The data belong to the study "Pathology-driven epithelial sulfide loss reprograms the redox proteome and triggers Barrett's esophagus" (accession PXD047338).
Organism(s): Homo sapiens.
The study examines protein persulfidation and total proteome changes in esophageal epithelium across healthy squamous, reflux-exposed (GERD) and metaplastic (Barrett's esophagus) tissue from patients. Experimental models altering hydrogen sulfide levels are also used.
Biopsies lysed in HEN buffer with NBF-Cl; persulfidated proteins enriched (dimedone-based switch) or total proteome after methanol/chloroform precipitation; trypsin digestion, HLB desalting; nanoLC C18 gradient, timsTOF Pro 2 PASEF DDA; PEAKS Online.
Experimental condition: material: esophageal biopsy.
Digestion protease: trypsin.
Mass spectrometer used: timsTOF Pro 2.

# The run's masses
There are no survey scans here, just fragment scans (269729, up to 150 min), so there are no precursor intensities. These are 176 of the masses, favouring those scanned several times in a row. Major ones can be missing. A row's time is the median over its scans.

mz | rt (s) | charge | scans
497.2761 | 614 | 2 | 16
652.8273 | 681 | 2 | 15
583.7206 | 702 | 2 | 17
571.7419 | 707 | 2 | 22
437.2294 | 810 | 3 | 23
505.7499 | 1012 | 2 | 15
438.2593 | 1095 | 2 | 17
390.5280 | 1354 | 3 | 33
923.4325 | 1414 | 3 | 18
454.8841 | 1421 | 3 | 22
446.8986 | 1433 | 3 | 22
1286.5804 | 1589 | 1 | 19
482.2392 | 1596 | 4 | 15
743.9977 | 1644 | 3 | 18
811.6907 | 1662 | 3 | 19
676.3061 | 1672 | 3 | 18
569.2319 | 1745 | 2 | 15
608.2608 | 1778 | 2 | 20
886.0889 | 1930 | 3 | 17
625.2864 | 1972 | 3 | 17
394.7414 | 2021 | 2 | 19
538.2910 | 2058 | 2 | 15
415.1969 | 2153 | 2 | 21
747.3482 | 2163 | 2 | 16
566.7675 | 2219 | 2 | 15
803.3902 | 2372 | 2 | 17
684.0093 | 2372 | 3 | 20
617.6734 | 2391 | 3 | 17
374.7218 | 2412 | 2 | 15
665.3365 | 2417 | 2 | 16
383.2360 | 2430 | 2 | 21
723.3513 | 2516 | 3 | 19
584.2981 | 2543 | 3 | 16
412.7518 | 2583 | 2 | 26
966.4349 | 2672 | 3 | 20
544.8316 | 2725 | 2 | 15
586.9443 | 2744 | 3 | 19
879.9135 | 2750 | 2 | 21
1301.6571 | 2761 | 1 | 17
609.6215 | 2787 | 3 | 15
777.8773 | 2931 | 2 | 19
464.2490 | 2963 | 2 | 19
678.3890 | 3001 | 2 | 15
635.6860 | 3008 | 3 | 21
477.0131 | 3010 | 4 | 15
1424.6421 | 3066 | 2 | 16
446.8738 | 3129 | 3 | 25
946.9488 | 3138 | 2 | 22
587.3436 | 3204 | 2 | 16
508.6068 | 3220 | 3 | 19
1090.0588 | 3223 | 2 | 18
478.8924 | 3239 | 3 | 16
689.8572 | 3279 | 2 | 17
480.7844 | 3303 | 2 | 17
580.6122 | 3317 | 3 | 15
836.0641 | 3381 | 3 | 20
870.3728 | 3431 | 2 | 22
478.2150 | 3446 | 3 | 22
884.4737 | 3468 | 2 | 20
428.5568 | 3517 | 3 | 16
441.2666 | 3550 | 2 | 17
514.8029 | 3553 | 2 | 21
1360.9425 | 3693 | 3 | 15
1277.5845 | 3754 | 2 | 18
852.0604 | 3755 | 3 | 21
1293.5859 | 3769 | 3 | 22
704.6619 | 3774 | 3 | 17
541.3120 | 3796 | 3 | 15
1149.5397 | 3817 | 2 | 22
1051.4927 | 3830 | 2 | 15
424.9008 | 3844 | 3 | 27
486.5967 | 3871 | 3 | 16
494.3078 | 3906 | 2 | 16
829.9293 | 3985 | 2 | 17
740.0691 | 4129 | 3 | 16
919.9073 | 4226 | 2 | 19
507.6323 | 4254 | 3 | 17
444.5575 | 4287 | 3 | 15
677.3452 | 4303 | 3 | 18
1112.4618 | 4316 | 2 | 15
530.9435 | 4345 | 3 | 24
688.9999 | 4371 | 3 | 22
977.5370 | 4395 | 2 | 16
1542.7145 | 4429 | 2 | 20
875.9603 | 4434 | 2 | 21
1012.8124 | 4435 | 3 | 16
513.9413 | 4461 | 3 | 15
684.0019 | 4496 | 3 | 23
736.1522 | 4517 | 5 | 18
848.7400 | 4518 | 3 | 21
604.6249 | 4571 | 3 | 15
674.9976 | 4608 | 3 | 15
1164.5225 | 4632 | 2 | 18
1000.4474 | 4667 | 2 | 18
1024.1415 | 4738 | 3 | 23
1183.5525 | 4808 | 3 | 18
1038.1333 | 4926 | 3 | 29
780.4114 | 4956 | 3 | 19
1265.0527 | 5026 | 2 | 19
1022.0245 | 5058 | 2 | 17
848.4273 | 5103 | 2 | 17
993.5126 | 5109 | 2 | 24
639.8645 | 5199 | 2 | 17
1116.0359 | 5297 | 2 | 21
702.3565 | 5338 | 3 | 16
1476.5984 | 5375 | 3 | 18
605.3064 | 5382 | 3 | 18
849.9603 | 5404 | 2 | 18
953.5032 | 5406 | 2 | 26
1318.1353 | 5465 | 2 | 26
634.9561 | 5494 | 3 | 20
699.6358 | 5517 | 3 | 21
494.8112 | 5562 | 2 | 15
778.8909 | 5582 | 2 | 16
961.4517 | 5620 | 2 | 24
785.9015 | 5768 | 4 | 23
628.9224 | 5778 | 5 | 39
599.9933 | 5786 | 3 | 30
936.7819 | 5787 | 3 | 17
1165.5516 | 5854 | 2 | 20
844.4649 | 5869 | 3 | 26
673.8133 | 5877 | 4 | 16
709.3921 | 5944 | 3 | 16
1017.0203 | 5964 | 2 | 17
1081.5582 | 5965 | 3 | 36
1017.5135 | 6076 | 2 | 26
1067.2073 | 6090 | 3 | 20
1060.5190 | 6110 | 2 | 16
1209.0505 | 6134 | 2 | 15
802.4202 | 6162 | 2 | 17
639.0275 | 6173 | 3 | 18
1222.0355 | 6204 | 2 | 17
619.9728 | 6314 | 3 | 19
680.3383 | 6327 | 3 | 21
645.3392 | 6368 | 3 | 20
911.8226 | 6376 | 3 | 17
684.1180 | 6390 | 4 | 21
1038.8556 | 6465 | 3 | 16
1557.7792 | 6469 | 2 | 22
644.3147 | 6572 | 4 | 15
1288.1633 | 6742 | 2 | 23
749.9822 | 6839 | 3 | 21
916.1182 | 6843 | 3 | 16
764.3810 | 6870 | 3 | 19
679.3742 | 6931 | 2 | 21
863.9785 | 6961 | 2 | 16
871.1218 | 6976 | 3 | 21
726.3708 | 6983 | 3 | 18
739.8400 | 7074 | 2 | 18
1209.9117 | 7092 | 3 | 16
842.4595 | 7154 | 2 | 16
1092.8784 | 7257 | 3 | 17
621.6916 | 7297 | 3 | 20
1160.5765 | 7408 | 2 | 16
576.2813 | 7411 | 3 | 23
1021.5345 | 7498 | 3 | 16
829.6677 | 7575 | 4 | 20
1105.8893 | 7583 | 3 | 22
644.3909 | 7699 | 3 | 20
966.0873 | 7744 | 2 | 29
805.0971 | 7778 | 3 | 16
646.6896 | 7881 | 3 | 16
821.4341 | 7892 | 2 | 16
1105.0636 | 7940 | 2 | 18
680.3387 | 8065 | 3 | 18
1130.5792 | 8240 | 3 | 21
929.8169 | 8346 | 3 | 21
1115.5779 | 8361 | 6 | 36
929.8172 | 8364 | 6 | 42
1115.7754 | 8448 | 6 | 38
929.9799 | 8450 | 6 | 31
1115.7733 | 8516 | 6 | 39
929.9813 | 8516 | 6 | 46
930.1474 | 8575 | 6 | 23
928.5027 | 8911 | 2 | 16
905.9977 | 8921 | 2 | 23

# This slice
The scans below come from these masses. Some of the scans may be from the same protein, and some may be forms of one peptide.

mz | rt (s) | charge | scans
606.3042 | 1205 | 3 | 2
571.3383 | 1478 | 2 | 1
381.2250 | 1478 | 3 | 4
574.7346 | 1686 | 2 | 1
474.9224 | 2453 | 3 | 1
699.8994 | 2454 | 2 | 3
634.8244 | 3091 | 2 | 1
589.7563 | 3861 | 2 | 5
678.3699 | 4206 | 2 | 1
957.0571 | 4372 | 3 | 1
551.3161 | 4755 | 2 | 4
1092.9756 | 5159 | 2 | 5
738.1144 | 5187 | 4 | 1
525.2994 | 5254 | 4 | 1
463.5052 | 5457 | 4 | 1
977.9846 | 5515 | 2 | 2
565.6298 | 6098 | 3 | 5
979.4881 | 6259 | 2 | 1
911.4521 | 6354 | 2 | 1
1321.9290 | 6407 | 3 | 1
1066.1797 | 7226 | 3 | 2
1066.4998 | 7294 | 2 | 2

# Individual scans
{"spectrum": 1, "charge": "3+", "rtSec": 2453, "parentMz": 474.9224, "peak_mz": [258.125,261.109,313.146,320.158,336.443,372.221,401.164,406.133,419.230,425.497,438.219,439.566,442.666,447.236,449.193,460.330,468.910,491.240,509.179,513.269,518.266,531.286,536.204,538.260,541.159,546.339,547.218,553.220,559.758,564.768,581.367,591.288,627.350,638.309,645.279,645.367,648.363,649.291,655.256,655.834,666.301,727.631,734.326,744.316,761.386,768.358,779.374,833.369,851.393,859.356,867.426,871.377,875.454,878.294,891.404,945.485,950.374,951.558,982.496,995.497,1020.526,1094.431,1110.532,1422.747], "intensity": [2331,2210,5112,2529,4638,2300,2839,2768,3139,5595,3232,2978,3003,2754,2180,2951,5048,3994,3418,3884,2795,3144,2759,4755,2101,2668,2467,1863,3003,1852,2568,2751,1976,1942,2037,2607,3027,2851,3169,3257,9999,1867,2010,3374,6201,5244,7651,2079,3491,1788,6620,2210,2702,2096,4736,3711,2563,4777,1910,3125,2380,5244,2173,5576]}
Ranked matches:
* LKAEAELLQQQK and an aluminium ion in place of three protons (+23.958 Da), position not fixed by the fragments (confidence 0.70)
* something unlisted (confidence 0.30)
Protein: Plectin (PLEC, Q15149), if the peptide is right
Annotation: 449.193 [b(4)-NH3] | 531.286 [y(4)] | 591.288 [y(10)++] | 638.309 [a(6)] | 666.301 [b(6)] | 1020.526 [b(9)] | 1110.532 [y(9)] | 1422.747 [precursor]

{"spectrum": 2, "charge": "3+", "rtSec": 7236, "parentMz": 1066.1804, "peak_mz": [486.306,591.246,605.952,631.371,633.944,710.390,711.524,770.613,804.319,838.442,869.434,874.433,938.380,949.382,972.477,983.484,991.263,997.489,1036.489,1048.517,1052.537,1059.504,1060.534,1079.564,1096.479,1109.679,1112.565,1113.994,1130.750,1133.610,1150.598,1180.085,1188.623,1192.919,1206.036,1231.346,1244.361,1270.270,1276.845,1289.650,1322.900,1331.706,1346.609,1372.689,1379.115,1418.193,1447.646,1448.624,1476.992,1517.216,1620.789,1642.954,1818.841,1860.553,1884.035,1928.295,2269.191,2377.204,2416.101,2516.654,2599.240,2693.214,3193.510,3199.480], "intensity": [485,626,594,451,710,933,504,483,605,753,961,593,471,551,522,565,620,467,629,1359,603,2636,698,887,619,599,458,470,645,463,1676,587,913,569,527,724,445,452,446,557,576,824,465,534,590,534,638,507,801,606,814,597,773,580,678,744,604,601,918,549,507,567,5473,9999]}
Ranked matches:
* SEEM(+15.99)QTVQQEQLLQETQALQQSFLSEK (confidence 0.90)
Protein: Plectin (PLEC, Q15149)
Annotation: 804.319 [b(7)-NH3] | 838.442 [y(7)] | 949.382 [b(8)] | 1060.534 [y(18)++] | 1079.564 [y(9)] | 1150.598 [y(10)] | 1180.085 [y(20)-NH3++] | 1188.623 [y(20)++] | 1447.646 [b(12)]

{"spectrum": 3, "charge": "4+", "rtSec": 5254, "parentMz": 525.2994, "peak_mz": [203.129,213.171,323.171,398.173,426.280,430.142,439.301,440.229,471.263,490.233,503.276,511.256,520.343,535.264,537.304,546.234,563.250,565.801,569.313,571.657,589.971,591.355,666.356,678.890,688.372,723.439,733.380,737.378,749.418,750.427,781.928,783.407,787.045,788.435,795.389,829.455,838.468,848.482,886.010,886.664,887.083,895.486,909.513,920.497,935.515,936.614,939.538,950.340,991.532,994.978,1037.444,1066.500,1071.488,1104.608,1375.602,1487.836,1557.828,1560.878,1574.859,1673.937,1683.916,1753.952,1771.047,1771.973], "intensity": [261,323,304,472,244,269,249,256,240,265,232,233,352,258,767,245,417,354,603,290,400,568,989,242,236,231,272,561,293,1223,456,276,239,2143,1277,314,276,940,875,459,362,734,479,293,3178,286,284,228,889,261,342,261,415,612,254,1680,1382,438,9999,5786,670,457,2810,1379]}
Ranked matches:
* QAQKDFLKALHINPAYIK (confidence 0.60)
* something unlisted (confidence 0.40)
Protein: Tetratricopeptide repeat protein 6 (TTC6, Q86TZ1), if the peptide is right
Annotation: 471.263 [b(8)-H2O++] | 503.276 [b(13)+++] | 591.355 [y(5)] | 688.372 [y(6)-NH3] | 829.455 [b(15)-H2O++] | 838.468 [b(15)++] | 886.010 [y(15)++] | 1771.047 [y(15)]

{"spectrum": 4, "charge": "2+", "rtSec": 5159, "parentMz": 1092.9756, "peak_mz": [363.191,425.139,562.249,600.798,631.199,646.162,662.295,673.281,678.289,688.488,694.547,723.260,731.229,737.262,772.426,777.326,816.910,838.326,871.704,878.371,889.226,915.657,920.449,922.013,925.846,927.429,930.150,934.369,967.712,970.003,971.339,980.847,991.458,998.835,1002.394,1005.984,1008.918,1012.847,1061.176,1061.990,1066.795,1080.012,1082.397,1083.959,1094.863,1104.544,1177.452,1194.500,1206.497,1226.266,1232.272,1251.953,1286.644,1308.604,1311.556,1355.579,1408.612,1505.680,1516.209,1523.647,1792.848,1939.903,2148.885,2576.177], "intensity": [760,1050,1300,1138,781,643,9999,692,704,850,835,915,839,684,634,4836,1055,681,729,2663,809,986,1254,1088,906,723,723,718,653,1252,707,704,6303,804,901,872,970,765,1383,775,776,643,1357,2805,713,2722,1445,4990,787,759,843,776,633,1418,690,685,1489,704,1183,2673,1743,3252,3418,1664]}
Ranked matches:
* GLFDEEM(+15.99)NEILTDPSDDTK (confidence 0.90)
Protein: Plectin (PLEC, Q15149)
Annotation: 363.191 [y(3)] | 562.249 [b(5)] | 662.295 [y(6)] | 673.281 [b(6)-H2O] | 777.326 [y(7)] | 838.326 [b(7)] | 878.371 [y(8)] | 934.369 [b(8)-H2O] | 991.458 [y(9)] | 1083.959 [precursor-H2O++] | 1104.544 [y(10)] | 1177.452 [b(10)-NH3] | 1194.500 [b(10)] | 1408.612 [b(12)] | 1523.647 [b(13)]

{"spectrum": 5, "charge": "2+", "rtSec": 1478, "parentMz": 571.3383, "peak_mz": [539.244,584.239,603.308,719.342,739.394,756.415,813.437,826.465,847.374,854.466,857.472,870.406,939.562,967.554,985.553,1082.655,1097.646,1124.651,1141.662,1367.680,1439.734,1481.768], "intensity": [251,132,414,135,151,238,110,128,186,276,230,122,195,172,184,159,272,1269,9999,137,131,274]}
Ranked matches:
* RKTPEELLR (confidence 0.90)
Protein: Charged multivesicular body protein 2a (CHMP2A, O43633)
Annotation: 739.394 [y(6)-NH3] | 756.415 [y(6)] | 854.466 [b(7)] | 857.472 [y(7)] | 967.554 [b(8)] | 985.553 [y(8)] | 1141.662 [precursor]

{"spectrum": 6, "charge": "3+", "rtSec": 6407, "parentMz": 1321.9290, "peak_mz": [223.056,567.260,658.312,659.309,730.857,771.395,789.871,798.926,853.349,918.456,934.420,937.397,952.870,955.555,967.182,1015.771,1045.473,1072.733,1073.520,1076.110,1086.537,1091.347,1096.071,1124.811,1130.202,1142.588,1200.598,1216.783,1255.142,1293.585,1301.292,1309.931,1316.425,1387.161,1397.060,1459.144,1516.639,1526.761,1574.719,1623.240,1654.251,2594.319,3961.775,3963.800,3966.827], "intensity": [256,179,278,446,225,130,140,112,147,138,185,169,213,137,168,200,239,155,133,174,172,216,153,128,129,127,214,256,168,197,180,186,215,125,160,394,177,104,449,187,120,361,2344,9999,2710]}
Ranked matches:
* AFEETQIDIPGGGSHGGSTM(+15.99)SLWEVM(+15.99)QSDLIPEEQR (confidence 0.60)
* something unlisted (confidence 0.40)
Protein: Plectin (PLEC, Q15149), if the peptide is right
Annotation: 658.312 [y(5)] | 730.857 [y(12)++] | 771.395 [y(6)] | 789.871 [b(16)-H2O++] | 934.420 [b(8)] | 1086.537 [y(9)] | 1293.585 [b(25)-NH3++] | 1459.144 [y(27)++] | 3963.800 [precursor]

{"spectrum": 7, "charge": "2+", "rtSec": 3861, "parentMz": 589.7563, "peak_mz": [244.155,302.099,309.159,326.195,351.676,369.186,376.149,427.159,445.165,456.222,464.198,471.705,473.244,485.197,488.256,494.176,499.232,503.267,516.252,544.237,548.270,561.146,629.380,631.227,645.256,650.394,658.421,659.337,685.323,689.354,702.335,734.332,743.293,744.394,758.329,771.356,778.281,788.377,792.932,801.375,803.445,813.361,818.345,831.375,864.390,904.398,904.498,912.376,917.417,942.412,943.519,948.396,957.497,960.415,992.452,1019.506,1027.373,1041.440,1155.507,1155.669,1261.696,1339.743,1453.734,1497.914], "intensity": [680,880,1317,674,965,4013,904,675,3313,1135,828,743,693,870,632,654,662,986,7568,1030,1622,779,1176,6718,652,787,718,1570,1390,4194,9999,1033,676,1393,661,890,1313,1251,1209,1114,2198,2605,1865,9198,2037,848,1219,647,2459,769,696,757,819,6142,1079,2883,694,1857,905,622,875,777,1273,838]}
Ranked matches: unknown

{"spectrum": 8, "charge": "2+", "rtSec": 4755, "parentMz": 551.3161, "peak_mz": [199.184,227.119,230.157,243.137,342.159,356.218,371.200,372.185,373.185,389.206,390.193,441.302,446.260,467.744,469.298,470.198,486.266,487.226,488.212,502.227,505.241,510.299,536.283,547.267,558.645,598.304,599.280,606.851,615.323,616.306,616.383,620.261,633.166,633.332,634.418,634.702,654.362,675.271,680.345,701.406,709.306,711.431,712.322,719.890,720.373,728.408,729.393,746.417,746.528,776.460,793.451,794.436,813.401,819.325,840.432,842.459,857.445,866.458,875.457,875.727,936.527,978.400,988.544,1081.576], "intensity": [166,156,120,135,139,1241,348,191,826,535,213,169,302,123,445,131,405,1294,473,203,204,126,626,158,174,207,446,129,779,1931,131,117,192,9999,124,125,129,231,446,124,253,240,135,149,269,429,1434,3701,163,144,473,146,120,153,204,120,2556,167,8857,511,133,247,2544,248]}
Ranked matches:
* IIELPFQNK (confidence 0.90)
Protein: Serpin B5 (SERPINB5, P36952)
Annotation: 199.184 [a(2)] | 356.218 [b(3)] | 371.200 [y(3)-H2O] | 372.185 [y(3)-NH3] | 373.185 [int(PFQ)] | 441.302 [a(4)] | 469.298 [b(4)] | 486.266 [y(8)-NH3++] | 487.226 [int(PFQN)] | 536.283 [y(4)] | 616.306 [y(5)-NH3] | 633.332 [y(5)] | 729.393 [y(6)-NH3] | 746.417 [y(6)] | 857.445 [y(7)-H2O] | 875.457 [y(7)] | 988.544 [y(8)]

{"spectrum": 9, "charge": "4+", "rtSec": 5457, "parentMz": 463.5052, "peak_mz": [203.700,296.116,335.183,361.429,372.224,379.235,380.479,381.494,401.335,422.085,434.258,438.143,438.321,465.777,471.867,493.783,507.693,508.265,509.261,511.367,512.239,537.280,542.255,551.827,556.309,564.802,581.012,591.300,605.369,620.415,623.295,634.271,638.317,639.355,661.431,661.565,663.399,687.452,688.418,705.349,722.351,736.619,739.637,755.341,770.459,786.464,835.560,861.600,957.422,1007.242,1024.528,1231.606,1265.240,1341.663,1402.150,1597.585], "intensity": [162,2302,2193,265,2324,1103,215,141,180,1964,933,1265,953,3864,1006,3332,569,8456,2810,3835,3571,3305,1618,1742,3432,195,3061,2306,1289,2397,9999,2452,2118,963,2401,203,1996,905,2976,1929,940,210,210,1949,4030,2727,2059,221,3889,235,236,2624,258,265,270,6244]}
Ranked matches:
* RLKPGYLEATVDWFR (confidence 0.25)
* something unlisted (confidence 0.75)
Protein: Inorganic pyrophosphatase (PPA1, Q15181), if the peptide is right
Annotation: 508.265 [y(3)] | 512.239 [y(8)++] | 556.309 [b(10)-H2O++] | 623.295 [y(4)] | 705.349 [y(5)-NH3] | 722.351 [y(5)]

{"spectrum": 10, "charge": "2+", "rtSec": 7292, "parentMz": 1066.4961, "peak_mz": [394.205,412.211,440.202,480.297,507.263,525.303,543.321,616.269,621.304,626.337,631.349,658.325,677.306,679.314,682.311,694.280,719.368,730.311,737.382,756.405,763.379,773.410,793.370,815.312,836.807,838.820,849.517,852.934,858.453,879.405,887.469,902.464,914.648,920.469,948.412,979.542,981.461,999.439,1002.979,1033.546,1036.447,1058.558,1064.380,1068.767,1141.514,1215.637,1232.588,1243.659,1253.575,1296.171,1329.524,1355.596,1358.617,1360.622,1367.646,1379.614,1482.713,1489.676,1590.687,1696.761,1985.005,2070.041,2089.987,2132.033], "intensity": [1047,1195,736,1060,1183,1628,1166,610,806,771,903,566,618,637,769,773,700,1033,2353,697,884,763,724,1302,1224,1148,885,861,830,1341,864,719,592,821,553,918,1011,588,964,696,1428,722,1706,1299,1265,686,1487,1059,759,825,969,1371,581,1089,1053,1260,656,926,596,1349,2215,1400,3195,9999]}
Ranked matches:
* AGTLSITEFADM(+15.99)LSGN(+0.98)AGGFR (confidence 0.35)
* AGTLSITEFADM(+15.99)LSGNAGGFR with an M+1 precursor (confidence 0.25)
* AGTLSITEFADM(+15.99)LSGNAGGFR(+0.98) (confidence 0.15)
* something unlisted (confidence 0.25)
Protein: Plectin (PLEC, Q15149), if the peptide is right
Annotation, taking the likeliest candidate: 412.211 [b(5)-H2O] | 507.263 [y(5)] | 525.303 [b(6)-H2O] | 543.321 [b(6)] | 679.314 [y(7)] | 773.410 [b(8)] | 902.464 [b(9)-H2O] | 920.469 [b(9)] | 1141.514 [y(11)] | 1253.575 [b(12)] | 1696.761 [b(17)]

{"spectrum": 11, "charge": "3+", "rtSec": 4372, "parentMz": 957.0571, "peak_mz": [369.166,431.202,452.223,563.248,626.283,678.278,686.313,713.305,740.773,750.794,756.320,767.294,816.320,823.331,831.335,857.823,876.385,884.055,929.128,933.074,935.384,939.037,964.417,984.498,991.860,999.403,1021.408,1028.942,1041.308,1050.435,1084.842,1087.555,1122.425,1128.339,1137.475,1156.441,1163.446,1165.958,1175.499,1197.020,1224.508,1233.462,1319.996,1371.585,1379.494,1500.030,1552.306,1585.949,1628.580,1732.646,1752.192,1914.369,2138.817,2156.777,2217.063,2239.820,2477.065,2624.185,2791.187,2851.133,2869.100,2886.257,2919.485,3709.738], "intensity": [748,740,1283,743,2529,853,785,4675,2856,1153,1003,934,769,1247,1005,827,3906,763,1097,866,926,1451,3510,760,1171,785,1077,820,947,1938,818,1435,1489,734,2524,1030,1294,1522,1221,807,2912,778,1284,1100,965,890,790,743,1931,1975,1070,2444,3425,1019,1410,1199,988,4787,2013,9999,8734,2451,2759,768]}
Ranked matches:
* RGSFDAT(+79.97)GSGFSM(+15.99)TFSSSSYSSSGYGR (confidence 0.45)
* RGSFDATGS(+79.97)GFSM(+15.99)TFSSSSYSSSGYGR (confidence 0.30)
* RGS(+79.97)FDATGSGFSM(+15.99)TFSSSSYSSSGYGR (confidence 0.10)
* something unlisted (confidence 0.15)
Protein: Plectin (PLEC, Q15149)
Annotation, taking the likeliest candidate: 431.202 [b(4)-NH3] | 452.223 [y(4)] | 563.248 [b(5)] | 626.283 [y(6)] | 740.773 [b(14)-H2O++] | 823.331 [b(15)++] | 857.823 [b(16)-H2O++] | 876.385 [y(8)] | 999.403 [y(19)++] | 1050.435 [y(10)] | 1122.425 [b(21)++] | 1137.475 [y(11)] | 1163.446 [b(11)] | 1165.958 [b(22)++] | 1224.508 [y(12)] | 1233.462 [b(12)-NH3] | 1319.996 [y(25)-NH3++] | 1371.585 [y(13)] | 1379.494 [b(13)-H2O] | 1628.580 [b(15)-NH3] | 1732.646 [b(16)] | 2138.817 [b(20)-H2O]

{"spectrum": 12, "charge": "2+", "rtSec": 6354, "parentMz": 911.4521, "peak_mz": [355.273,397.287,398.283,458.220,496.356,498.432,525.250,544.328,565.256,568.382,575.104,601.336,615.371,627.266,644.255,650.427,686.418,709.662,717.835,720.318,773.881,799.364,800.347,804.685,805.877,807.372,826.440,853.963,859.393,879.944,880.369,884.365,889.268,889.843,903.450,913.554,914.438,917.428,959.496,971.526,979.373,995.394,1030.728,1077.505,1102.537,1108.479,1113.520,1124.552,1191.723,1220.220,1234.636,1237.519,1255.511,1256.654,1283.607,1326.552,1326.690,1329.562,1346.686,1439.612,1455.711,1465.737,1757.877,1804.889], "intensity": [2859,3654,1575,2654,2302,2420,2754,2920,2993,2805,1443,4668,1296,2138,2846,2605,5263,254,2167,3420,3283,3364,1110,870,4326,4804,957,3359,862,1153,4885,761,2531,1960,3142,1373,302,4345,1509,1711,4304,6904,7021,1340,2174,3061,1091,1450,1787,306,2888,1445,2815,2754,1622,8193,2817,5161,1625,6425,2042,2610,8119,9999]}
Ranked matches:
* VLGILAM(+15.99)IDEGETDW(+15.99)K (confidence 0.40)
* something unlisted (confidence 0.60)
Protein: Inorganic pyrophosphatase (PPA1, Q15181), if the peptide is right
Annotation: 496.356 [b(5)] | 565.256 [y(4)] | 650.427 [b(7)-CH4SO] | 720.318 [y(12)++] | 880.369 [y(7)] | 995.394 [y(8)] | 1108.479 [y(9)] | 1237.519 [y(10)-H2O] | 1255.511 [y(10)] | 1326.552 [y(11)] | 1455.711 [b(14)-H2O]

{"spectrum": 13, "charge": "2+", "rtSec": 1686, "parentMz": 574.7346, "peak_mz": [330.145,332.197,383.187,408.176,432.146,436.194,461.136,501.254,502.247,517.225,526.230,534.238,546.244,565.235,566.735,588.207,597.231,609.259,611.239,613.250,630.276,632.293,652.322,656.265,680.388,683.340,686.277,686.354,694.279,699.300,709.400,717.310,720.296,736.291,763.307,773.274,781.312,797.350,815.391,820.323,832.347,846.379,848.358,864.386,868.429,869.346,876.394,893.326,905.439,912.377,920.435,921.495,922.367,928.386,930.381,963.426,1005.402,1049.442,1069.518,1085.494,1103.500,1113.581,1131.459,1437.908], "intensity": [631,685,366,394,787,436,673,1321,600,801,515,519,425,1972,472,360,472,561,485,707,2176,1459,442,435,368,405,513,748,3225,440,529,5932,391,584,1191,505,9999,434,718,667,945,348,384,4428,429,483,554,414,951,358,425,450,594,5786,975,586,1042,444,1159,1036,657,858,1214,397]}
Ranked matches:
* GYFSEEM(+15.99)NR (confidence 0.99)
Protein: Plectin (PLEC, Q15149)
Annotation: 436.194 [y(3)] | 565.235 [y(4)] | 694.279 [y(5)] | 717.310 [y(6)-CH4SO] | 763.307 [y(6)-H2O] | 781.312 [y(6)] | 864.386 [y(7)-CH4SO] | 928.386 [y(7)]

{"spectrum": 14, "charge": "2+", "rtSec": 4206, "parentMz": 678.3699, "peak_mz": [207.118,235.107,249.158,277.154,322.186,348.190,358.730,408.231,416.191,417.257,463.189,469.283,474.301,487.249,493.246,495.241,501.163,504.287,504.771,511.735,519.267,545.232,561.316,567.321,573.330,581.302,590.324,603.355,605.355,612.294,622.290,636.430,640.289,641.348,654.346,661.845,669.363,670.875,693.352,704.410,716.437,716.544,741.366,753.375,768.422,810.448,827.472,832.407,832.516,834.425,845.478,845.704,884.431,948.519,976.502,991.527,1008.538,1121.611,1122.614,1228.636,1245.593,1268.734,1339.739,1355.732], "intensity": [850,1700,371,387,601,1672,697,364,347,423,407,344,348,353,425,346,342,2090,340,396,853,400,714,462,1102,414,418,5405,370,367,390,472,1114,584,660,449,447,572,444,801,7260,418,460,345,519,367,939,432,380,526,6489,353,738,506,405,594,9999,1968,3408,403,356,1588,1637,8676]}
Ranked matches:
* SFLYEIVSNKR (confidence 0.99)
Protein: Deoxynucleoside triphosphate triphosphohydrolase SAMHD1 (SAMHD1, Q9Y3Z3)
Annotation: 235.107 [b(2)] | 249.158 [int(LY-CO)] | 277.154 [int(LY)] | 348.190 [b(3)] | 358.730 [y(6)++] | 417.257 [y(3)] | 493.246 [b(4)-H2O] | 504.287 [y(4)] | 504.771 [y(8)++] | 561.316 [y(9)++] | 603.355 [y(5)] | 622.290 [b(5)-H2O] | 640.289 [b(5)] | 669.363 [precursor-H2O++] | 716.437 [y(6)] | 753.375 [b(6)] | 827.472 [y(7)-H2O] | 834.425 [b(7)-H2O] | 845.478 [y(7)] | 991.527 [y(8)-NH3] | 1008.538 [y(8)] | 1121.611 [y(9)] | 1355.732 [precursor]

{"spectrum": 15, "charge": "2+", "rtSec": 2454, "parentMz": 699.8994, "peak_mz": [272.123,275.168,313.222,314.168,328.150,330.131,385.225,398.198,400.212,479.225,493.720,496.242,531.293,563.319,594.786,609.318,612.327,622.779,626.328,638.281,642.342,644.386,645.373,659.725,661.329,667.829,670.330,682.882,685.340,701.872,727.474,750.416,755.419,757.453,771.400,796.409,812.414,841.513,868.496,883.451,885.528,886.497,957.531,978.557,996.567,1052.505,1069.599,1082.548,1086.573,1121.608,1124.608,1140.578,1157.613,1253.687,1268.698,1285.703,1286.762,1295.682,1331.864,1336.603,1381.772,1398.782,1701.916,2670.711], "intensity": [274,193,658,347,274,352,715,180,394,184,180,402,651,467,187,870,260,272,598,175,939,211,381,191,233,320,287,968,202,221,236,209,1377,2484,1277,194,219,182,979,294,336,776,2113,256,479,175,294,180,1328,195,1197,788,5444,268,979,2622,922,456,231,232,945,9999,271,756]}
Ranked matches:
* LKAEAELLQQQK (confidence 0.99)
Protein: Plectin (PLEC, Q15149)
Annotation: 272.123 [int(AEA)] | 275.168 [y(2)] | 313.222 [b(3)] | 314.168 [int(AEL)] | 642.342 [b(6)] | 755.419 [b(7)] | 757.453 [y(6)] | 886.497 [y(7)] | 957.531 [y(8)] | 978.557 [b(9)-H2O] | 996.567 [b(9)] | 1086.573 [y(9)] | 1140.578 [y(10)-NH3] | 1157.613 [y(10)] | 1285.703 [y(11)] | 1398.782 [precursor]

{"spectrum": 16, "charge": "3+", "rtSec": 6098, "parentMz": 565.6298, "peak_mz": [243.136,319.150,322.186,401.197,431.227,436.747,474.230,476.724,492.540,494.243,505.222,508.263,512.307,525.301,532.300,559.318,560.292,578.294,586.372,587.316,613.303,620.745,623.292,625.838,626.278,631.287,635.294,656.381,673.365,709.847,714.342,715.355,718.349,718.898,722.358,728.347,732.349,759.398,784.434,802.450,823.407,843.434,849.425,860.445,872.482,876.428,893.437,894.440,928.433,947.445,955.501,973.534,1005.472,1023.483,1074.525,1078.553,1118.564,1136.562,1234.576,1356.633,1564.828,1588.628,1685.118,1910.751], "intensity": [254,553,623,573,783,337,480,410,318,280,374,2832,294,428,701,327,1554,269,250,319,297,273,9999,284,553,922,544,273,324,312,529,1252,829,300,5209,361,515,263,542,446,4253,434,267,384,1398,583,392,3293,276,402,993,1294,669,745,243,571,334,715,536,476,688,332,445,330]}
Ranked matches:
* LKPGYLEATVDWFR (confidence 0.99)
Protein: Inorganic pyrophosphatase (PPA1, Q15181)
Annotation: 322.186 [y(2)] | 431.227 [int(PGYL)] | 436.747 [b(8)++] | 508.263 [y(3)] | 559.318 [b(5)] | 623.292 [y(4)] | 718.349 [y(12)-H2O++] | 722.358 [y(5)] | 784.434 [b(7)-NH3] | 823.407 [y(6)] | 872.482 [b(8)] | 876.428 [y(7)-H2O] | 894.440 [y(7)] | 955.501 [b(9)-H2O] | 973.534 [b(9)] | 1005.472 [y(8)-H2O] | 1023.483 [y(8)] | 1118.564 [y(9)-H2O] | 1136.562 [y(9)] | 1356.633 [y(11)]

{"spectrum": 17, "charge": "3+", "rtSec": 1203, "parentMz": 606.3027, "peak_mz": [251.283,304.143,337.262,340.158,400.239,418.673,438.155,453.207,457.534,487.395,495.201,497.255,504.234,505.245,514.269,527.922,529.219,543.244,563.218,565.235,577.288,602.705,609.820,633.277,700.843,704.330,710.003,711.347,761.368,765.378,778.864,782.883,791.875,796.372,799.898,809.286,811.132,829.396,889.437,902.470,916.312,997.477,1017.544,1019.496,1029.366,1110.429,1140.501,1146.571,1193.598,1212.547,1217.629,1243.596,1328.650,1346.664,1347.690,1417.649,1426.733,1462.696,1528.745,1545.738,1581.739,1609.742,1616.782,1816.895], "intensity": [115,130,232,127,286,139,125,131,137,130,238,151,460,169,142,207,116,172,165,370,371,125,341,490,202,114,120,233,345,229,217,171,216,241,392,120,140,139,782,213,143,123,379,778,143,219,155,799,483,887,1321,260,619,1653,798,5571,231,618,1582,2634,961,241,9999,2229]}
Ranked matches:
* SLAQAEAEKQKEEAER (confidence 0.99)
Protein: Plectin (PLEC, Q15149)
Annotation: 504.234 [y(4)] | 633.277 [y(5)] | 700.843 [y(12)-NH3++] | 761.368 [y(6)] | 799.898 [y(14)-H2O++] | 889.437 [y(7)] | 1017.544 [y(8)] | 1146.571 [y(9)] | 1217.629 [y(10)] | 1328.650 [y(11)-H2O] | 1346.664 [y(11)] | 1528.745 [y(13)-NH3] | 1545.738 [y(13)] | 1616.782 [y(14)] | 1816.895 [precursor]

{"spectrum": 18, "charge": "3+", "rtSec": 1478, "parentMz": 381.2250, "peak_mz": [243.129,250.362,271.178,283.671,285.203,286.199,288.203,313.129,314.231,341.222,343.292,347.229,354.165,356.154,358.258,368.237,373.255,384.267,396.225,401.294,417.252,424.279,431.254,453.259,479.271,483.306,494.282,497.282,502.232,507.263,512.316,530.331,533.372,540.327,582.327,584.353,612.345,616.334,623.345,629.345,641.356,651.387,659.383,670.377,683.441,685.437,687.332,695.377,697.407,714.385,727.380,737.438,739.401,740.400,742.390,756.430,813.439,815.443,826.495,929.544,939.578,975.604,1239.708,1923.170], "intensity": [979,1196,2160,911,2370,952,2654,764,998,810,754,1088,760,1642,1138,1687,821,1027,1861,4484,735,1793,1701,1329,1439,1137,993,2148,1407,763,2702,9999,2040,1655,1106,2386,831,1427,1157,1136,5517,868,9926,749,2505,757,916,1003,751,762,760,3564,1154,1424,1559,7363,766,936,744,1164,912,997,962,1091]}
Ranked matches:
* RKTPEELLR (confidence 0.99)
Protein: Charged multivesicular body protein 2a (CHMP2A, O43633)
Annotation: 271.178 [y(2)-NH3] | 285.203 [b(2)] | 288.203 [y(2)] | 358.258 [a(3)] | 368.237 [b(3)-H2O] | 384.267 [y(3)-NH3] | 401.294 [y(3)] | 483.306 [b(4)] | 512.316 [y(4)-H2O] | 530.331 [y(4)] | 584.353 [a(5)] | 612.345 [b(5)] | 641.356 [y(5)-H2O] | 659.383 [y(5)] | 739.401 [y(6)-NH3] | 756.430 [y(6)]

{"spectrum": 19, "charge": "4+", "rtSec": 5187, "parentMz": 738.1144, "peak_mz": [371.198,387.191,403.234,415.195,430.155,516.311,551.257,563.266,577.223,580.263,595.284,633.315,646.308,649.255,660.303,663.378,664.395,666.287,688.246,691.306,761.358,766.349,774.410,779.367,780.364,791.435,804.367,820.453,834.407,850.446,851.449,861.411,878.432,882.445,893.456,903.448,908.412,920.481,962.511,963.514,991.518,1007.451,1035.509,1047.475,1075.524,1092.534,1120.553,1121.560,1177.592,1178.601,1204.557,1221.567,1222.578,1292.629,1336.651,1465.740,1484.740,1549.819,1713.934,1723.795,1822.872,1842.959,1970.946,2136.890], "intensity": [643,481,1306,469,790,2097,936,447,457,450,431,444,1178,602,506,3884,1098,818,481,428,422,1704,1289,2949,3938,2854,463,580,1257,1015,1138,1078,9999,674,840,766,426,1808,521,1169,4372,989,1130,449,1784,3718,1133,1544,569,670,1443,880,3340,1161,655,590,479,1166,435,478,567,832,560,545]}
Ranked matches: not identified

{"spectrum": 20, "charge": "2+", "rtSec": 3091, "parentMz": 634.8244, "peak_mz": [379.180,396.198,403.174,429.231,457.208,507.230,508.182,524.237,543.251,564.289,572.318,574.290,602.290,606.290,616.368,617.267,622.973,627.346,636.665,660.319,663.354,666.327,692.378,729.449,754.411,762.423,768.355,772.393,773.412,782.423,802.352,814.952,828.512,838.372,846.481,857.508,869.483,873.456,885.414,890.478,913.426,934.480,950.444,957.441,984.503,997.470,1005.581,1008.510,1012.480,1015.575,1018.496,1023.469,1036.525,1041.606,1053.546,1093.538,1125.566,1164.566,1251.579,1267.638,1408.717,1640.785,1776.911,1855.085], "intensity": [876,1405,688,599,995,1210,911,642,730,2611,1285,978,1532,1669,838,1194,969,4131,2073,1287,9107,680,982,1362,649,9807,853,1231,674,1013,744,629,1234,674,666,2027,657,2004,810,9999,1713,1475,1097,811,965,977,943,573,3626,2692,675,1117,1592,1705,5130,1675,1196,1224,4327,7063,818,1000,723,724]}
Ranked matches: unassigned

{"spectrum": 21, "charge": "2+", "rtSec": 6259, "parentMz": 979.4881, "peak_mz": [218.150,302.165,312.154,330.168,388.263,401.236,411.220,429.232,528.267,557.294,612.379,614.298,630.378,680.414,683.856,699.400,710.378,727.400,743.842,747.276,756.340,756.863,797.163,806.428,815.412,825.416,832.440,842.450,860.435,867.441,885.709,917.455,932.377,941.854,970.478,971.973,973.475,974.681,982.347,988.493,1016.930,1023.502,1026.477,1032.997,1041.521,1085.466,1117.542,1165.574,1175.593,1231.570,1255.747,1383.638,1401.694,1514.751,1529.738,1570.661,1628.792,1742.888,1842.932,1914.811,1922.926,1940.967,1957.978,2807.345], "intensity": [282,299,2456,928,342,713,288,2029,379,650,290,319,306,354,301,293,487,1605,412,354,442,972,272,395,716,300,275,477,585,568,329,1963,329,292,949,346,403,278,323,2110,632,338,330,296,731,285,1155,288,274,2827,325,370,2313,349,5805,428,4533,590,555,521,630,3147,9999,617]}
Ranked matches:
* DTLVQGLNEAGDDLEAVAK (confidence 0.99)
Protein: eIF5-mimic protein 1 (BZW2, Q9Y6E2)
Annotation: 218.150 [y(2)] | 302.165 [a(3)] | 312.154 [b(3)-H2O] | 330.168 [b(3)] | 388.263 [y(4)] | 401.236 [a(4)] | 411.220 [b(4)-H2O] | 429.232 [b(4)] | 557.294 [b(5)] | 612.379 [y(6)-H2O] | 630.378 [y(6)] | 699.400 [a(7)] | 710.378 [b(7)-NH3] | 727.400 [b(7)] | 756.863 [y(15)-NH3++] | 860.435 [y(8)] | 917.455 [y(9)] | 970.478 [b(9)] | 988.493 [y(10)] | 1023.502 [b(10)-H2O] | 1041.521 [b(10)] | 1117.542 [y(11)] | 1231.570 [y(12)] | 1401.694 [y(14)] | 1529.738 [y(15)] | 1628.792 [y(16)] | 1842.932 [y(18)] | 1957.978 [precursor]

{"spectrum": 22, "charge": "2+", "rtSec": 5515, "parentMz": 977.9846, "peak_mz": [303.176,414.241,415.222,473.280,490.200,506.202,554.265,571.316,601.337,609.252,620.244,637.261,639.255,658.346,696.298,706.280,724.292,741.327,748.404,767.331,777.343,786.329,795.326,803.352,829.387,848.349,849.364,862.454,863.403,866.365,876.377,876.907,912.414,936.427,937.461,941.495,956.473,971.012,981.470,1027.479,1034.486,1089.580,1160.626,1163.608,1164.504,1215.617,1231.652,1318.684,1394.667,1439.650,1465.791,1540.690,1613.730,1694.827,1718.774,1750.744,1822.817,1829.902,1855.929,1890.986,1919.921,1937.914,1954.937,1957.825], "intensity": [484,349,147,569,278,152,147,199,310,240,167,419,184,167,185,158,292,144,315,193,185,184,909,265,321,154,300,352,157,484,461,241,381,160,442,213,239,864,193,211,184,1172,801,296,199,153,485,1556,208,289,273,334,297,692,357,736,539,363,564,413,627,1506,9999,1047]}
Ranked matches:
* LM(+15.99)NDFSAALNNFQAVQR (confidence 0.90)
Protein: Syntaxin-12 (STX12, Q86Y82)
Annotation: 303.176 [y(2)] | 473.280 [y(4)] | 490.200 [b(4)] | 601.337 [y(5)] | 620.244 [b(5)-NH3] | 637.261 [b(5)] | 696.298 [a(6)] | 706.280 [b(6)-H2O] | 724.292 [b(6)] | 748.404 [y(6)] | 767.331 [a(7)] | 795.326 [b(7)] | 848.349 [b(8)-H2O] | 862.454 [y(7)] | 866.365 [b(8)] | 912.414 [y(16)-H2O++] | 1089.580 [y(9)] | 1160.626 [y(10)] | 1231.652 [y(11)] | 1318.684 [y(12)] | 1694.827 [y(15)] | 1954.937 [precursor]

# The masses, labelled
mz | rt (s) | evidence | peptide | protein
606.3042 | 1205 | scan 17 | SLAQAEAEKQKEEAER | PLEC
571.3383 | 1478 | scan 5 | RKTPEELLR | CHMP2A
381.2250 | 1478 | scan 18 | RKTPEELLR | CHMP2A
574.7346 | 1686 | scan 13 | GYFSEEM(+15.99)NR | PLEC
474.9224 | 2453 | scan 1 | LKAEAELLQQQK plus an aluminium ion in place of three protons (+23.958 Da), site not determined (uncertain) | PLEC, if the peptide is right
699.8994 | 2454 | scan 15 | LKAEAELLQQQK | PLEC
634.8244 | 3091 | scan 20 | not assigned | -
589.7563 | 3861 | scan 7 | not assigned | -
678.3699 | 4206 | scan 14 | SFLYEIVSNKR | SAMHD1
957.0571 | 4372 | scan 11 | RGSFDAT(+79.97)GSGFSM(+15.99)TFSSSSYSSSGYGR (site uncertain) | PLEC
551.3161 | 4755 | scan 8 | IIELPFQNK | SERPINB5
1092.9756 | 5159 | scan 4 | GLFDEEM(+15.99)NEILTDPSDDTK | PLEC
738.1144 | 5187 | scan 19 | not assigned | -
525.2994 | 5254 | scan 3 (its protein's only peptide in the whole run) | QAQKDFLKALHINPAYIK (uncertain) | TTC6, if the peptide is right (rests on one peptide)
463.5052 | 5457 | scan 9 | RLKPGYLEATVDWFR (only a guess) | PPA1, if the peptide is right
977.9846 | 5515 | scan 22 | LM(+15.99)NDFSAALNNFQAVQR | STX12
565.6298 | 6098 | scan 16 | LKPGYLEATVDWFR | PPA1
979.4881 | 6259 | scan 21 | DTLVQGLNEAGDDLEAVAK | BZW2
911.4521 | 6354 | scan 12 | VLGILAM(+15.99)IDEGETDW(+15.99)K (only a guess) | PPA1, if the peptide is right
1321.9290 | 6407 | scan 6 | AFEETQIDIPGGGSHGGSTM(+15.99)SLWEVM(+15.99)QSDLIPEEQR (uncertain) | PLEC, if the peptide is right
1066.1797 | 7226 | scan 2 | SEEM(+15.99)QTVQQEQLLQETQALQQSFLSEK | PLEC
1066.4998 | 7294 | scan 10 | AGTLSITEFADM(+15.99)LSGN(+0.98)AGGFR (only a guess) | PLEC, if the peptide is right

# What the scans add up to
- Scans 2, 4, 11, 13, 15 and 17: 6 peptides of Plectin (PLEC, Q15149). These scans cover residues 1793-1808, 2462-2473, 2610-2636, 3629-3637, 4207-4225 and 4640-4666 of its 4684 residues. Scans 1, 6 and 10 may belong here too.